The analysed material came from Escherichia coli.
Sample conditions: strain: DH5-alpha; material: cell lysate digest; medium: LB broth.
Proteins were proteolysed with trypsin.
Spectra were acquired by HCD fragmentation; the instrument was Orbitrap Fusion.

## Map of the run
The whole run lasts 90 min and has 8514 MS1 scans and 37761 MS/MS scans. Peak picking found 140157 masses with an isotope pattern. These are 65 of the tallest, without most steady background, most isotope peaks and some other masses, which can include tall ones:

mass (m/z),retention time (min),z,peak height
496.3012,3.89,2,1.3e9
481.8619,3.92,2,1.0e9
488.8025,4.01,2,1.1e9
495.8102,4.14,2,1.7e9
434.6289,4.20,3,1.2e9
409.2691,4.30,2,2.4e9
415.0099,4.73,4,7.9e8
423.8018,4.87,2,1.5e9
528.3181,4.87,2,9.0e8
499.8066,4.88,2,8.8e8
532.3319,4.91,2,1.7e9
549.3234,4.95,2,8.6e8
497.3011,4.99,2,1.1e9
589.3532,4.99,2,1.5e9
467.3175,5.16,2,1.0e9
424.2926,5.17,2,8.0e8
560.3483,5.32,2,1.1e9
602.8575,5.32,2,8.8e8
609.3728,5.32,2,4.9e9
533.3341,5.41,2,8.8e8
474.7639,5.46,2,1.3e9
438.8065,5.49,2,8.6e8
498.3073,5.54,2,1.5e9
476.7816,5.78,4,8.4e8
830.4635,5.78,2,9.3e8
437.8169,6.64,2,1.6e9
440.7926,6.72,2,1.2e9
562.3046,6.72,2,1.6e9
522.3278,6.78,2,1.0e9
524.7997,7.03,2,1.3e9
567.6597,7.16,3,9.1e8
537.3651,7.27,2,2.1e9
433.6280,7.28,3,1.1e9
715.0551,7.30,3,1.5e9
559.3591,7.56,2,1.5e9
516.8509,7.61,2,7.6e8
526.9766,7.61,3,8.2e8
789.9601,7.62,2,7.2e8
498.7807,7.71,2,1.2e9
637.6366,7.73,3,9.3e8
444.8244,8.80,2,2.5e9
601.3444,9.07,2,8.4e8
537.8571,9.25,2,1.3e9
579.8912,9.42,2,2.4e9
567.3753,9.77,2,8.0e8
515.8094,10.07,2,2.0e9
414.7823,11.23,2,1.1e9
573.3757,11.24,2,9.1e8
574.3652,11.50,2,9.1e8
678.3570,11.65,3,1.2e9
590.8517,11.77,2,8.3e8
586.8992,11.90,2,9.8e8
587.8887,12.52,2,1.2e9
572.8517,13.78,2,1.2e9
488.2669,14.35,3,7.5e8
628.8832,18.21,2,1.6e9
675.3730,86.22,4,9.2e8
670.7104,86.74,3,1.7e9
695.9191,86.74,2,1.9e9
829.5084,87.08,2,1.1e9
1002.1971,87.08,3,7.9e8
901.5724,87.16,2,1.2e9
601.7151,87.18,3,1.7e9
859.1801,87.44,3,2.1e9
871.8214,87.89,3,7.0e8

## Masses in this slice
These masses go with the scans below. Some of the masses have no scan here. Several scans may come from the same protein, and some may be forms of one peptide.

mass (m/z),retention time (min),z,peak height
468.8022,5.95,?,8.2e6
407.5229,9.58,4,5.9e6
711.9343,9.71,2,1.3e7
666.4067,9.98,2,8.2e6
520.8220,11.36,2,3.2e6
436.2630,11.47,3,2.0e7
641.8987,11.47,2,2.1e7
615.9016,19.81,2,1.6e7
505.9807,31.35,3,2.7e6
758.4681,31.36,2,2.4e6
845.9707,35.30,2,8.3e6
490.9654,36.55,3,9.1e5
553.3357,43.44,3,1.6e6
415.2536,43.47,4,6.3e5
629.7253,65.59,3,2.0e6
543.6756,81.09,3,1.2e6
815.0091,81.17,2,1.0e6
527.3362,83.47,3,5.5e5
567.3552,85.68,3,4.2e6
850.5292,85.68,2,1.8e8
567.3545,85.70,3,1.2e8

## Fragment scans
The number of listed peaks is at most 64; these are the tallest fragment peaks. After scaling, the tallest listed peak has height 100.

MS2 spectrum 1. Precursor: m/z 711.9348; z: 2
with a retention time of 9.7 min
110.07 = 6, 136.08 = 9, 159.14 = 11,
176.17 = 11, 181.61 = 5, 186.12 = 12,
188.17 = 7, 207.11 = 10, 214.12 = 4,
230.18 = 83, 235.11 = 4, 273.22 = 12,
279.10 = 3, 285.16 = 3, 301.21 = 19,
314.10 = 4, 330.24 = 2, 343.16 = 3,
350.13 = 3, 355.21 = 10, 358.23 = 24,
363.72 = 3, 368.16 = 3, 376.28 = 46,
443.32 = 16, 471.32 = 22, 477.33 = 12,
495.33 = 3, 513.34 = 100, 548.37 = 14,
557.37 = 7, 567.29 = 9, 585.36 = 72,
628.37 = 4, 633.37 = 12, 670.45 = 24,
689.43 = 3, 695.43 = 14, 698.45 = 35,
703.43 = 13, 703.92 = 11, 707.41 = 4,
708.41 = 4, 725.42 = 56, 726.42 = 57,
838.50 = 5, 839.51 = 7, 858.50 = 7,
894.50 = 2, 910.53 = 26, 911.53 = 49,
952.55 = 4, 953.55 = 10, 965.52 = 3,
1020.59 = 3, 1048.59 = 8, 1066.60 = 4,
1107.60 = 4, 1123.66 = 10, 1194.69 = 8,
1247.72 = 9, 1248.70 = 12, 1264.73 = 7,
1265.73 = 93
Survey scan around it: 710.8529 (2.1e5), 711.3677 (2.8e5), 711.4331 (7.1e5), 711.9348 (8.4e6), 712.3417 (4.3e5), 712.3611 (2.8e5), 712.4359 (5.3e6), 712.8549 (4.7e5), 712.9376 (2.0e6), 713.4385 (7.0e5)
Proposed sequence: [+229.1629]-AGINIPDHK[+229.1629]
Probability correct: 0.99
Peak identities: {"110.07": "Imm-H", "273.22": "a1", "301.21": "b1", "330.24": "a2", "358.23": "b2", "376.28": "y1", "443.32": "a3", "471.32": "b3", "495.33": "y2-H2O", "513.34": "y2", "557.37": "a4", "585.36": "b4", "628.37": "y3", "670.45": "a5", "698.45": "b5", "703.43": "precursor-NH3++", "707.41": "y4-H2O", "725.42": "y4", "838.50": "y5", "910.53": "b7", "952.55": "y6"}

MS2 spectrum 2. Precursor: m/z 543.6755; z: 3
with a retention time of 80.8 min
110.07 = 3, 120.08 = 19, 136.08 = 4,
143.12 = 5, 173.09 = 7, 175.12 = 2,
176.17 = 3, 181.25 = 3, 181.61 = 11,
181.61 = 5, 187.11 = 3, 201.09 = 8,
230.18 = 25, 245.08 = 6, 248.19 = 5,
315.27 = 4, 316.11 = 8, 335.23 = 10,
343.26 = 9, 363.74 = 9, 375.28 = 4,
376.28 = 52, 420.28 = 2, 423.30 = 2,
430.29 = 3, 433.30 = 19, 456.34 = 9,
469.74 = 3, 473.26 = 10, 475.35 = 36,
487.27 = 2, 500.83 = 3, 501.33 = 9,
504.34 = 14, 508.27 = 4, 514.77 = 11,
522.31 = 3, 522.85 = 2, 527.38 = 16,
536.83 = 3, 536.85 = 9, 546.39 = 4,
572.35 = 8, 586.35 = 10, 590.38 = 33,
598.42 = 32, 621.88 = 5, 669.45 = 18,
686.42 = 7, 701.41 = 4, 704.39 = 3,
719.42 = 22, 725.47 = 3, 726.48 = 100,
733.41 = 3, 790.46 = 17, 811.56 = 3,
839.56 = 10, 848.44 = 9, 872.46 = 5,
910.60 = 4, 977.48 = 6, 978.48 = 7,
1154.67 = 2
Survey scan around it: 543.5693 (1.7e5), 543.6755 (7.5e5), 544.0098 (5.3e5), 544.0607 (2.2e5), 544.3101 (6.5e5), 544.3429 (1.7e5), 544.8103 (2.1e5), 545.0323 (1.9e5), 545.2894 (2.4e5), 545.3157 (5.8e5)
Proposed sequence: [+229.1629]-ILAAAGIAEDVK[+229.1629]
Probability correct: 0.99
Peak identities: {"173.09": "internal AE-CO", "201.09": "internal AE", "245.08": "internal ED", "315.27": "a1", "316.11": "internal AED", "343.26": "b1", "376.28": "y1", "456.34": "b2", "475.35": "y2", "527.38": "b3", "590.38": "y3", "598.42": "b4", "669.45": "b5", "701.41": "y4-H2O", "719.42": "y4", "726.48": "b6", "790.46": "y5", "811.56": "a7", "839.56": "b7", "910.60": "b8", "1154.67": "b10"}

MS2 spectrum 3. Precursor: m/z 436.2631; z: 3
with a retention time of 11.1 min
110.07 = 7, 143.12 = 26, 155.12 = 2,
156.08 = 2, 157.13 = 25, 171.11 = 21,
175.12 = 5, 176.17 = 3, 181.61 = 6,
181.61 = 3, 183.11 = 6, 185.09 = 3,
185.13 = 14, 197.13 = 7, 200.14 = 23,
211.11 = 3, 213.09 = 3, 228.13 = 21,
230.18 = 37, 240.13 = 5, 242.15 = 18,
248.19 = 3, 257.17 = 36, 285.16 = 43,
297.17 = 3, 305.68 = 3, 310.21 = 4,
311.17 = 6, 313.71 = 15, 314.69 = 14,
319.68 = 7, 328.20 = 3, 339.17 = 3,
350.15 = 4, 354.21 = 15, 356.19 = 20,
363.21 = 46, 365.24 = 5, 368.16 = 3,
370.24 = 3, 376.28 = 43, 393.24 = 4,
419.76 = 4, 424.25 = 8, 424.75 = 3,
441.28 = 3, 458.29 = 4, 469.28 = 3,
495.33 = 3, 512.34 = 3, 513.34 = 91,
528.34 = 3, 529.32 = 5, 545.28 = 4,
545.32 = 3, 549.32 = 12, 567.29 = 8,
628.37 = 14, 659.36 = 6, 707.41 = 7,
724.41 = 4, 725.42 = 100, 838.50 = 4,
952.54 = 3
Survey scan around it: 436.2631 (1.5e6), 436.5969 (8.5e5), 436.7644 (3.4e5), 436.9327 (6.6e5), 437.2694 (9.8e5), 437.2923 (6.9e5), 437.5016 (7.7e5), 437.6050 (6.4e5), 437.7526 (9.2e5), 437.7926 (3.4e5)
Compared with scan 1, this peptide measures about 116.09 Da lighter. Shared peaks include that scan's y1, y2, y3, y4, y5 and y6. Moved by the same mass: that scan's b1 to 185.13 (b2 here), b2 to 242.15 (b3 here), b4 to 469.28 (b5 here).
Proposed sequence: IAGINIPDHK[+229.1629]
Probability correct: 0.99
Peak identities: {"110.07": "Imm-H", "143.12": "internal GI-CO", "157.13": "a2", "171.11": "internal GI", "185.09": "internal PD-CO", "185.13": "b2", "200.14": "internal IN-CO", "213.09": "internal PD", "228.13": "internal IN", "242.15": "b3", "257.17": "y2++", "285.16": "internal GIN", "305.68": "y3-H2O++", "314.69": "y3++", "350.15": "internal PDH", "354.21": "y4-H2O++", "356.19": "internal AGIN", "363.21": "y4++", "376.28": "y1", "419.76": "y5++", "441.28": "a5", "469.28": "b5", "495.33": "y2-H2O", "513.34": "y2", "628.37": "y3", "707.41": "y4-H2O", "725.42": "y4", "838.50": "y5", "952.54": "y6"}

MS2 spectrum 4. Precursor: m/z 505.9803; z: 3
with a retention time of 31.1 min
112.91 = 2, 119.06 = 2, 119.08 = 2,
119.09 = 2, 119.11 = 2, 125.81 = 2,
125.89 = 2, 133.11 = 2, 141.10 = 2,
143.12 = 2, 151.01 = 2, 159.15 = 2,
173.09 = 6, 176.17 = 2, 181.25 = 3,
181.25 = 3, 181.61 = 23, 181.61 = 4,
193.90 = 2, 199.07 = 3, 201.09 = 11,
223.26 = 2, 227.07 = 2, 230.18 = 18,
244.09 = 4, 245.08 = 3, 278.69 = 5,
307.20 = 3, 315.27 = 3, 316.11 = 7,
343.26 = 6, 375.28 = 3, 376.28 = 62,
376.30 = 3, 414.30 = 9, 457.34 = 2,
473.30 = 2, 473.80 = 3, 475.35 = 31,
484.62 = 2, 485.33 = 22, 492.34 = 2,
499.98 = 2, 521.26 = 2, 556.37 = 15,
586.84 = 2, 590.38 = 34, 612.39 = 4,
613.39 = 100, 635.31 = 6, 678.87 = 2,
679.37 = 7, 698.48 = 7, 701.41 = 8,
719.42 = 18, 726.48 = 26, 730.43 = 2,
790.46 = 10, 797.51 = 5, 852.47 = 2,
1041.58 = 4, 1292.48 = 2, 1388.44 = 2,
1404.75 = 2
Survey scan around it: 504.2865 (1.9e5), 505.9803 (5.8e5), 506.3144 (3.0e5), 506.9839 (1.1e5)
Relative to scan 2, the neutral mass is about 113.09 Da lighter. Shared peaks include scan 2's b1, y1, y2, y3, y4 and y5. Moved by the same mass: scan 2's b3 to 414.30 (b2 here), b4 to 485.33 (b3 here), b5 to 556.37 (b4 here), b6 to 613.39 (b5 here), b7 to 726.48 (b6 here).
Proposed sequence: [+229.1629]-LAAAGIAEDVK[+229.1629]
Probability correct: 0.99
Peak identities: {"315.27": "a1", "343.26": "b1", "376.28": "y1", "414.30": "b2", "457.34": "a3", "475.35": "y2", "485.33": "b3", "499.98": "precursor-H2O+++", "556.37": "b4", "590.38": "y3", "613.39": "b5", "698.48": "a6", "701.41": "y4-H2O", "719.42": "y4", "726.48": "b6", "790.46": "y5", "797.51": "b7", "1041.58": "b9"}

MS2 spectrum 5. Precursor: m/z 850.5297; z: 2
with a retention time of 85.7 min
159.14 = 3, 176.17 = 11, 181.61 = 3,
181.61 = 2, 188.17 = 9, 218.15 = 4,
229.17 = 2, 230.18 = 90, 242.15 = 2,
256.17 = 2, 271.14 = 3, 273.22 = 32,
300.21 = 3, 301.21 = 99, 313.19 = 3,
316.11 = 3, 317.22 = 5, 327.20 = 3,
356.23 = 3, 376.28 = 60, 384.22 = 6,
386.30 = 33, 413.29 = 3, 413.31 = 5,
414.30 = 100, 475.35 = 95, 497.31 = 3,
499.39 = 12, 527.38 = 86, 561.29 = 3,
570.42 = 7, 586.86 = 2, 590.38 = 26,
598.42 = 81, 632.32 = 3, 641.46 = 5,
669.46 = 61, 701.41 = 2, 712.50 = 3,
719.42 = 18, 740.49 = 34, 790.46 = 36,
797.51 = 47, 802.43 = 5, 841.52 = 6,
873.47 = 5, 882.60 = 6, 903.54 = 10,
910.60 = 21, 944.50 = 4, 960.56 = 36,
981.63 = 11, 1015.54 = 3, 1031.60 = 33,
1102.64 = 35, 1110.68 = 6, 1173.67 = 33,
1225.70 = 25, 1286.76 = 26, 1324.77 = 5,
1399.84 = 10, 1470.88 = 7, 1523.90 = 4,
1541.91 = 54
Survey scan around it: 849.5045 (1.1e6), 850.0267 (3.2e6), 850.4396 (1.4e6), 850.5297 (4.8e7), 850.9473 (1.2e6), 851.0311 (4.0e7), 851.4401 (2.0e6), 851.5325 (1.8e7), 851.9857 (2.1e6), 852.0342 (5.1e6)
Relative to scan 2, this peptide measures about 71.04 Da heavier. Shared peaks include scan 2's y1, y2, y3, y4 and y5. Moved by the same mass: scan 2's b1 to 414.30 (b2 here), b2 to 527.38 (b3 here), b3 to 598.42 (b4 here), b4 to 669.46 (b5 here), b5 to 740.49 (b6 here).
Proposed sequence: [+229.1629]-AILAAAGIAEDVK[+229.1629]
Probability correct: 0.99
Peak identities: {"242.15": "internal AGI", "256.17": "internal LAA", "271.14": "internal AAAG", "273.22": "a1", "301.21": "b1", "313.19": "internal AAGI", "316.11": "internal AED", "327.20": "internal LAAA", "376.28": "y1", "386.30": "a2", "414.30": "b2", "475.35": "y2", "499.39": "a3", "527.38": "b3", "570.42": "a4", "590.38": "y3", "598.42": "b4", "641.46": "a5", "669.46": "b5", "701.41": "y4-H2O", "712.50": "a6", "719.42": "y4", "740.49": "b6", "790.46": "y5", "797.51": "b7", "841.52": "precursor-H2O++", "882.60": "a8", "903.54": "y6", "910.60": "b8", "960.56": "y7", "981.63": "b9", "1031.60": "y8", "1102.64": "y9", "1110.68": "b10", "1173.67": "y10", "1225.70": "b11", "1286.76": "y11", "1324.77": "b12", "1399.84": "y12"}

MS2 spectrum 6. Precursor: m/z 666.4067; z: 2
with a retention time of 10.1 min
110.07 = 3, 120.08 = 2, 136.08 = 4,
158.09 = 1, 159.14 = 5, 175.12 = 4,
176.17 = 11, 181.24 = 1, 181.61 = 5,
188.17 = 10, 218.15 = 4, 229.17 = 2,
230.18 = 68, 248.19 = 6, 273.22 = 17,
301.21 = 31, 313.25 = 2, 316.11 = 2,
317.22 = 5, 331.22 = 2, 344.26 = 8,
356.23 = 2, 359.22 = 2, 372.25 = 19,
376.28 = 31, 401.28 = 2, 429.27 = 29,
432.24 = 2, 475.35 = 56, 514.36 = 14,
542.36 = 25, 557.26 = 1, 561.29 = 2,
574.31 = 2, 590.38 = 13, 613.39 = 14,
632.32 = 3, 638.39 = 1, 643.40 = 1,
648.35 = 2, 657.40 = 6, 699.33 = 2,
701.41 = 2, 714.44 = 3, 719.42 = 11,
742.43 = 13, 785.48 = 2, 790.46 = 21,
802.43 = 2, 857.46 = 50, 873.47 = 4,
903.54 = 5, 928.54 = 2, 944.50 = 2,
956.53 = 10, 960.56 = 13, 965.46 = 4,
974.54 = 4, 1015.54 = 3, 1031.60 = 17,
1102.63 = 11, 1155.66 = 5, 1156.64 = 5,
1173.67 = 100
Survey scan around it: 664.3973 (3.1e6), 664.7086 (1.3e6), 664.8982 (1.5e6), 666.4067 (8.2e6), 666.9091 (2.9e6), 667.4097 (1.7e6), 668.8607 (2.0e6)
Against scan 4, this peptide measures about 184.12 Da lighter. The peaks in common include that scan's y1, y2, y3, y4 and y5. Shifted by that mass: scan 4's b3 to 301.21 (b1 here), b4 to 372.25 (b2 here), b5 to 429.27 (b3 here), b6 to 542.36 (b4 here), b7 to 613.39 (b5 here).
Proposed sequence: [+229.1629]-AAGIAEDVK[+229.1629]
Probability correct: 0.99
Peak identities: {"273.22": "a1", "301.21": "b1", "344.26": "a2", "372.25": "b2", "376.28": "y1", "401.28": "a3", "429.27": "b3", "475.35": "y2", "514.36": "a4", "542.36": "b4", "590.38": "y3", "613.39": "b5", "657.40": "precursor-H2O++", "701.41": "y4-H2O", "714.44": "a6", "719.42": "y4", "742.43": "b6", "790.46": "y5", "857.46": "b7", "903.54": "y6", "928.54": "a8", "956.53": "b8", "960.56": "y7", "1031.60": "y8"}

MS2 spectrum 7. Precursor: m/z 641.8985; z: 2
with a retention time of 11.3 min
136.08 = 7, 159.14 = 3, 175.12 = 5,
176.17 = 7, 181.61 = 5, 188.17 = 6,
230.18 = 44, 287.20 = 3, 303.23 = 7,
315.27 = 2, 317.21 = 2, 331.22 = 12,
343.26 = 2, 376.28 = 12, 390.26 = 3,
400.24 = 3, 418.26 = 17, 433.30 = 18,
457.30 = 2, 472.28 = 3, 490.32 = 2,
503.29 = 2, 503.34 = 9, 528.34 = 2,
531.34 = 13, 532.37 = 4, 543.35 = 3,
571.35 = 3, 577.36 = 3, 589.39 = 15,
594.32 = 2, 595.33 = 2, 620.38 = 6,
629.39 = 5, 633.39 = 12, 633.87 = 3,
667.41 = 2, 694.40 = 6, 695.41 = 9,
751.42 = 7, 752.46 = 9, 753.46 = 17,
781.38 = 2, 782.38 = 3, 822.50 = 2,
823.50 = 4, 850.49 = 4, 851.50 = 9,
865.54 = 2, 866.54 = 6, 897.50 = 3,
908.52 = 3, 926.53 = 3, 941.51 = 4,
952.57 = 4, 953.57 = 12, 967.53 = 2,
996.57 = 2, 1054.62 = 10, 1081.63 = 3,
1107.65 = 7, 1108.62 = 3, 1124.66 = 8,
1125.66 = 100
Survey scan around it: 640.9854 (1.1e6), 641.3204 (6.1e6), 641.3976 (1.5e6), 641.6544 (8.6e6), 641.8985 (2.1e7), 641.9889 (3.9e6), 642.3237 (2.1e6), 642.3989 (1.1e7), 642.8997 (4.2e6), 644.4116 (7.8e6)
Proposed sequence: [+229.1629]-TSIYGVGK[+229.1629]
Probability correct: 0.99
Peak identities: {"136.08": "Imm-Y", "303.23": "a1", "331.22": "b1", "376.28": "y1", "390.26": "a2", "400.24": "b2-H2O", "418.26": "b2", "433.30": "y2", "503.34": "a3", "531.34": "b3", "532.37": "y3", "589.39": "y4", "633.39": "precursor-NH3++", "694.40": "b4", "751.42": "b5", "752.46": "y5", "822.50": "a6", "850.49": "b6", "865.54": "y6", "952.57": "y7"}

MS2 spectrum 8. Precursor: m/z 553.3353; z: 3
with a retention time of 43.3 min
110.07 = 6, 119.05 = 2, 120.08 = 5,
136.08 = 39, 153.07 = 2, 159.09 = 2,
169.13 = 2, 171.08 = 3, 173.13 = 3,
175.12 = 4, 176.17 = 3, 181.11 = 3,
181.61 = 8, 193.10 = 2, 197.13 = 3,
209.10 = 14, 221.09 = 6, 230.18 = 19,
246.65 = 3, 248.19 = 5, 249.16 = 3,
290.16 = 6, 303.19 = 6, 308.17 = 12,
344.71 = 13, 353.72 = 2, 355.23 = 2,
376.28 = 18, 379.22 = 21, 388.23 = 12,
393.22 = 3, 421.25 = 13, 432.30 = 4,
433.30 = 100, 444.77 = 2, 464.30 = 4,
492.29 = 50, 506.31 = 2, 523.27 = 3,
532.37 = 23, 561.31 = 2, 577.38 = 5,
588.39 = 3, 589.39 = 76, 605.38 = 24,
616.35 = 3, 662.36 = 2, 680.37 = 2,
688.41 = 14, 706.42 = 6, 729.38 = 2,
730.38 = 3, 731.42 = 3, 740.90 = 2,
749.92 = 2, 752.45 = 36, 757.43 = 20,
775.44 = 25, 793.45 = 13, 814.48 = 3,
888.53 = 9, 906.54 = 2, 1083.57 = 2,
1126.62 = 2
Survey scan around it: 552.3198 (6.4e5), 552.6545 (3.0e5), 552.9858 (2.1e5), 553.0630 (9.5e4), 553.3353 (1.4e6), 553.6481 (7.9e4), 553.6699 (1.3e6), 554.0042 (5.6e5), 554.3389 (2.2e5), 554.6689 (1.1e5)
Compared with scan 7, this peptide measures about 375.20 Da heavier. Recurring here: that scan's y5. Shifted by that mass: that scan's b1 to 706.42 (b7 here), b2 to 793.45 (b8 here), b3 to 906.54 (b9 here), b5 to 1126.62 (b11 here).
Proposed sequence: HAVIALTSIYGVGK[+229.1629]
Probability correct: 0.99
Peak identities: {"110.07": "Imm-H", "136.08": "Imm-Y", "181.11": "a2", "193.10": "internal YG-CO", "209.10": "b2", "221.09": "internal YG", "246.65": "b5++", "290.16": "b3-H2O", "303.19": "b6++", "308.17": "b3", "344.71": "b7-H2O++", "353.72": "b7++", "355.23": "internal AVIA", "388.23": "b8-H2O++", "421.25": "b4", "444.77": "b9-H2O++", "464.30": "a5", "492.29": "b5", "577.38": "a6", "605.38": "b6", "688.41": "b7-H2O", "706.42": "b7", "752.45": "y5", "775.44": "b8-H2O", "793.45": "b8", "888.53": "b9-H2O", "906.54": "b9", "1126.62": "b11"}

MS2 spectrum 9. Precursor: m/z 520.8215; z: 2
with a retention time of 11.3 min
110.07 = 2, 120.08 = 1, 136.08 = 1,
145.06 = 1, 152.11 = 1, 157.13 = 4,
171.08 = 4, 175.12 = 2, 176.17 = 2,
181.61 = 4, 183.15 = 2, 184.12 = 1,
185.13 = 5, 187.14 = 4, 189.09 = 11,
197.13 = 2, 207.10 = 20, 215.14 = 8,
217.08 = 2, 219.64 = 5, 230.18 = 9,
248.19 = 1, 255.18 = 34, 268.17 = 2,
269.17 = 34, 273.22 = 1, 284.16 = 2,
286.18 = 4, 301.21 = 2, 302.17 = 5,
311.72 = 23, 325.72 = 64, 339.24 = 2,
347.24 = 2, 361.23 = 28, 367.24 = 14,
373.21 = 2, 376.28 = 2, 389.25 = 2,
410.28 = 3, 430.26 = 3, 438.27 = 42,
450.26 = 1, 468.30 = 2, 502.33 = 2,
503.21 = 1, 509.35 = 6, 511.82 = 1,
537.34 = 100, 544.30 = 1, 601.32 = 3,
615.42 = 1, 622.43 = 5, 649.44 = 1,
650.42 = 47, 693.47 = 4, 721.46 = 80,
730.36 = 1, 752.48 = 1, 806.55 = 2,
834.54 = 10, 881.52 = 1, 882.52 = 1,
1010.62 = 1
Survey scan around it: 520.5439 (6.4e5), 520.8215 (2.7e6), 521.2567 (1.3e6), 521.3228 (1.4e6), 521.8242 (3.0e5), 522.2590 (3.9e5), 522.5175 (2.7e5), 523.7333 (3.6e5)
Proposed sequence: [+229.1629]-HAVIALTS
Probability correct: 0.99
Peak identities: {"110.07": "Imm-H", "157.13": "internal IA-CO", "185.13": "internal IA", "187.14": "internal LT-CO", "189.09": "y2-H2O", "197.13": "internal LT-H2O", "207.10": "y2", "215.14": "internal LT", "268.17": "internal ALT-H2O", "286.18": "internal ALT", "302.17": "y3-H2O", "325.72": "b4++", "339.24": "a1", "361.23": "b5++", "367.24": "b1", "373.21": "y4-H2O", "410.28": "a2", "438.27": "b2", "468.30": "b7++", "509.35": "a3", "511.82": "precursor-H2O++", "537.34": "b3", "622.43": "a4", "650.42": "b4", "693.47": "a5", "721.46": "b5", "806.55": "a6", "834.54": "b6"}

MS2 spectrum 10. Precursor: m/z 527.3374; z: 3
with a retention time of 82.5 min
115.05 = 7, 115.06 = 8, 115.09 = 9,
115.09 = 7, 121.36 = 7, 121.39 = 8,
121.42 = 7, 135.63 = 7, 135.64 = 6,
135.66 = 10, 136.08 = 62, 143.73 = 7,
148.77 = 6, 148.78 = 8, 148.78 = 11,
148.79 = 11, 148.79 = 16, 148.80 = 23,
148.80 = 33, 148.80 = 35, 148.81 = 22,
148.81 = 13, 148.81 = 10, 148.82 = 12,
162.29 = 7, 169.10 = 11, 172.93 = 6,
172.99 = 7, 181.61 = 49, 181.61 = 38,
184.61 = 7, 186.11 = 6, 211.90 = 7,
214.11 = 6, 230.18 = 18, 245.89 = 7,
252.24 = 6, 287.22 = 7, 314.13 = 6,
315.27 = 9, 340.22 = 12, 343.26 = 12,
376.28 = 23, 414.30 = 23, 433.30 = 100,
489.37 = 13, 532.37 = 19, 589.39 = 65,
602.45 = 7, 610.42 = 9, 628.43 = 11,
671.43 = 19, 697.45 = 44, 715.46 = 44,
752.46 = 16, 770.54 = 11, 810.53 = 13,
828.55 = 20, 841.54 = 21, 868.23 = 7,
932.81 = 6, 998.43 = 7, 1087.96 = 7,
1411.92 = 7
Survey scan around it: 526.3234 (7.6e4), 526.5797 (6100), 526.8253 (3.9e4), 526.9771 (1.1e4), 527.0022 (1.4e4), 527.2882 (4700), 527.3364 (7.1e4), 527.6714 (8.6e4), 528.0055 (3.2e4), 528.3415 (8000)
Relative to scan 8, this peptide measures about 77.99 Da lighter. Shared peaks include that scan's y5. Moved by the same mass: that scan's b4 to 343.26 (b1 here), b5 to 414.30 (b2 here), b7 to 628.43 (b4 here), b8 to 715.46 (b5 here), b9 to 828.55 (b6 here).
Proposed sequence: [+229.1629]-IALTSIYGVGK[+229.1629]
Probability correct: 0.99
Peak identities: {"136.08": "Imm-Y", "315.27": "a1", "343.26": "b1", "376.28": "y1", "414.30": "b2", "433.30": "y2", "532.37": "y3", "589.39": "y4", "610.42": "b4-H2O", "628.43": "b4", "697.45": "b5-H2O", "715.46": "b5", "752.46": "y5", "810.53": "b6-H2O", "828.55": "b6"}

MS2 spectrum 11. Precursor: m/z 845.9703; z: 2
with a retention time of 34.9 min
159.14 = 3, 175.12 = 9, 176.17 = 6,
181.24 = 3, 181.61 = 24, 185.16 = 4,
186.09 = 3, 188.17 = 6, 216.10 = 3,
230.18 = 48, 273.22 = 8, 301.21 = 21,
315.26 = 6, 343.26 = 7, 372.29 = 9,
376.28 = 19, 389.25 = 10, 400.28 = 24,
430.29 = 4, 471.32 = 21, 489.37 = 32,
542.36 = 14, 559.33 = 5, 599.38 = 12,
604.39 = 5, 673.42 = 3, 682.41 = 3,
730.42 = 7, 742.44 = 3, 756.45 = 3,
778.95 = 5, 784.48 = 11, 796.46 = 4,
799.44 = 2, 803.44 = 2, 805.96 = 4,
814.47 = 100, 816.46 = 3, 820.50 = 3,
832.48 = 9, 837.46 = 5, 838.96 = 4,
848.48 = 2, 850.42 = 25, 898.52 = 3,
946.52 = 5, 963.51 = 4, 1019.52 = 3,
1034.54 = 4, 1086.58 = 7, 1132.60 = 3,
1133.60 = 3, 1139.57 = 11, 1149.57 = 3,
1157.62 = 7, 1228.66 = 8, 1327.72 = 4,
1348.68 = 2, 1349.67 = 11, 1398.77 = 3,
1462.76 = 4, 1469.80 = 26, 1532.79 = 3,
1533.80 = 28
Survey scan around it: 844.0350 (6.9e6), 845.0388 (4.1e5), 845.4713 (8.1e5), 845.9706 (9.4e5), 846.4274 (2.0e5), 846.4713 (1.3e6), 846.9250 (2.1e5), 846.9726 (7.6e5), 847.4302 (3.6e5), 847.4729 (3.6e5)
Proposed sequence: unknown

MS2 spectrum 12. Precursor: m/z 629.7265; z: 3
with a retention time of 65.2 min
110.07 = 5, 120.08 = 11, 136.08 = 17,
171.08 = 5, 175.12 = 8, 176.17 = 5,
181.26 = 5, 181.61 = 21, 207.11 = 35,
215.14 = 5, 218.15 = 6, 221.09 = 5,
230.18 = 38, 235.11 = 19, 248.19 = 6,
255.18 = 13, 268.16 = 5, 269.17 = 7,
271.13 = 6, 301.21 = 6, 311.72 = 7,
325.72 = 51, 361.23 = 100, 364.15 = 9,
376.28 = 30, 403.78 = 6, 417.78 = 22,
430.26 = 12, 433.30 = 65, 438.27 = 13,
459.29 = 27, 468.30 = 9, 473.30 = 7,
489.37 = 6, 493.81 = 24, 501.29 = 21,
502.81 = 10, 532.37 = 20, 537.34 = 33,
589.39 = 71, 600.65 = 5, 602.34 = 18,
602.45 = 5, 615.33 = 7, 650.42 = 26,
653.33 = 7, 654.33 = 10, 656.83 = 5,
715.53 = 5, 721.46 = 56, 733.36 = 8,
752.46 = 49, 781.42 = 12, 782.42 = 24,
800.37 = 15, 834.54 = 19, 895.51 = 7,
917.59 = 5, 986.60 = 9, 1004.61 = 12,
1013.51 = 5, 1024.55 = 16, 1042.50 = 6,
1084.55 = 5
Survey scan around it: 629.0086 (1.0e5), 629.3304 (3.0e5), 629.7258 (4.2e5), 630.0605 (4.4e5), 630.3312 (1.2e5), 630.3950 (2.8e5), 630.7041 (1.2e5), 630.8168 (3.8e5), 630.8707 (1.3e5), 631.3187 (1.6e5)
Compared with scan 8, the neutral mass is about 229.17 Da heavier. The peaks in common include that scan's y5. Shifted by that mass, divided by the ion's charge: that scan's b2 to 438.27, b3 to 537.34, b4 to 650.42, b5 to 721.46, b5++ to 361.23.
Proposed sequence: [+229.1629]-HAVIALTSIYGVGK[+229.1629]
Probability correct: 0.99
Peak identities: {"110.07": "Imm-H", "136.08": "Imm-Y", "215.14": "internal LT", "269.17": "b3++", "325.72": "b4++", "361.23": "b5++", "376.28": "y1", "417.78": "b6++", "433.30": "y2", "438.27": "b2", "459.29": "b7-H2O++", "468.30": "b7++", "502.81": "b8-H2O++", "532.37": "y3", "537.34": "b3", "589.39": "y4", "650.42": "b4", "721.46": "b5", "752.46": "y5", "834.54": "b6", "917.59": "b7-H2O", "1004.61": "b8-H2O"}

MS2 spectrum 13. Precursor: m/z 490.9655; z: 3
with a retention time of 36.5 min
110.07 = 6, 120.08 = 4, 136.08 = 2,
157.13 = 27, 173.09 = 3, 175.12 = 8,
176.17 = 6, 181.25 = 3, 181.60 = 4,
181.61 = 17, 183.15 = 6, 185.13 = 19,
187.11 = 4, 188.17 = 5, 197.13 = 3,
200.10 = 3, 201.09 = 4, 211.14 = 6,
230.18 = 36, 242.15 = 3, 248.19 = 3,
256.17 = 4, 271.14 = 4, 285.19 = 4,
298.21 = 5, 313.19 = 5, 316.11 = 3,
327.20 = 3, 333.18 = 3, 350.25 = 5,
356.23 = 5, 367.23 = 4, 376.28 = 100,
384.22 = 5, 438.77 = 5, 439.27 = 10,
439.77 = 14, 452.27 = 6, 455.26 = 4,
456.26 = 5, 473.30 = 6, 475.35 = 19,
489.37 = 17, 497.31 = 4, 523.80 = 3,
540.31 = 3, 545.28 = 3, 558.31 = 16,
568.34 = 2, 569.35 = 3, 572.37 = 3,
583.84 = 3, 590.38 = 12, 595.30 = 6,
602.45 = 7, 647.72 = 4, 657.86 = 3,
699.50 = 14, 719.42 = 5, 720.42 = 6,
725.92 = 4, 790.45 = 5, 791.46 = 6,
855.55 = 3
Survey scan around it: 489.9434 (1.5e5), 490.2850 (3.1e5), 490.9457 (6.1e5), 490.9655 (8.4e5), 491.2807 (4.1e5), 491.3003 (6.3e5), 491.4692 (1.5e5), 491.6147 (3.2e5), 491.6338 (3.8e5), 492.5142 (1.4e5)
Against scan 5, the neutral mass is about 229.17 Da lighter. The peaks in common include that scan's y1, y2, y3, y4 and y5. Shifted by that mass: that scan's b2 to 185.13, b3 to 298.21, b7 to 568.34.
Proposed sequence: AILAAAGIAEDVK[+229.1629]
Probability correct: 0.99
Peak identities: {"157.13": "a2", "185.13": "b2", "200.10": "internal AAG", "242.15": "internal AGI", "256.17": "internal LAA", "271.14": "internal AAAG", "298.21": "b3", "316.11": "internal AED", "327.20": "internal LAAA", "376.28": "y1", "452.27": "y6++", "475.35": "y2", "568.34": "b7", "572.37": "y3-H2O", "590.38": "y3", "719.42": "y4", "790.45": "y5"}

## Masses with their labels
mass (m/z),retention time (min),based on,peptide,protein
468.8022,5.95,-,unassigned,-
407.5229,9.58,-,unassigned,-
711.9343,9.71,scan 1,[+229.1629]-AGINIPDHK[+229.1629],rpsM
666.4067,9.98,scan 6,[+229.1629]-AAGIAEDVK[+229.1629],rpsM
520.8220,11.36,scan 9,[+229.1629]-HAVIALTS,rpsM
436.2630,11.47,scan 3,IAGINIPDHK[+229.1629],rpsM
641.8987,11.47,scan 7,[+229.1629]-TSIYGVGK[+229.1629],rpsM
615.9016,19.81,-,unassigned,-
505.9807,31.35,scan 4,[+229.1629]-LAAAGIAEDVK[+229.1629],rpsM
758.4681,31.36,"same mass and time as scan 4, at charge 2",[+229.1629]-LAAAGIAEDVK[+229.1629],rpsM
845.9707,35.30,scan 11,unassigned,-
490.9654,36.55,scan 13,AILAAAGIAEDVK[+229.1629],rpsM
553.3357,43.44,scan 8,HAVIALTSIYGVGK[+229.1629],rpsM
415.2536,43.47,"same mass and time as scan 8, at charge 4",HAVIALTSIYGVGK[+229.1629],rpsM
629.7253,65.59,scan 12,[+229.1629]-HAVIALTSIYGVGK[+229.1629],rpsM
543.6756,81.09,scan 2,[+229.1629]-ILAAAGIAEDVK[+229.1629],rpsM
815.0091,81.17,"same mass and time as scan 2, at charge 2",[+229.1629]-ILAAAGIAEDVK[+229.1629],rpsM
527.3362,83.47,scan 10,[+229.1629]-IALTSIYGVGK[+229.1629],rpsM
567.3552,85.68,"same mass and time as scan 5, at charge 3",[+229.1629]-AILAAAGIAEDVK[+229.1629],rpsM
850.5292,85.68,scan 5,[+229.1629]-AILAAAGIAEDVK[+229.1629],rpsM
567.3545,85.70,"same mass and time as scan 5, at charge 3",[+229.1629]-AILAAAGIAEDVK[+229.1629],rpsM

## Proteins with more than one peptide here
- Scans 1, 2, 3, 4, 5, 6, 7, 8, 9, 10, 12 and 13: 10 peptides of Small ribosomal subunit protein uS13 (rpsM, P0A7T1). These scans cover residues 4-27 and 32-44 of its 118 residues.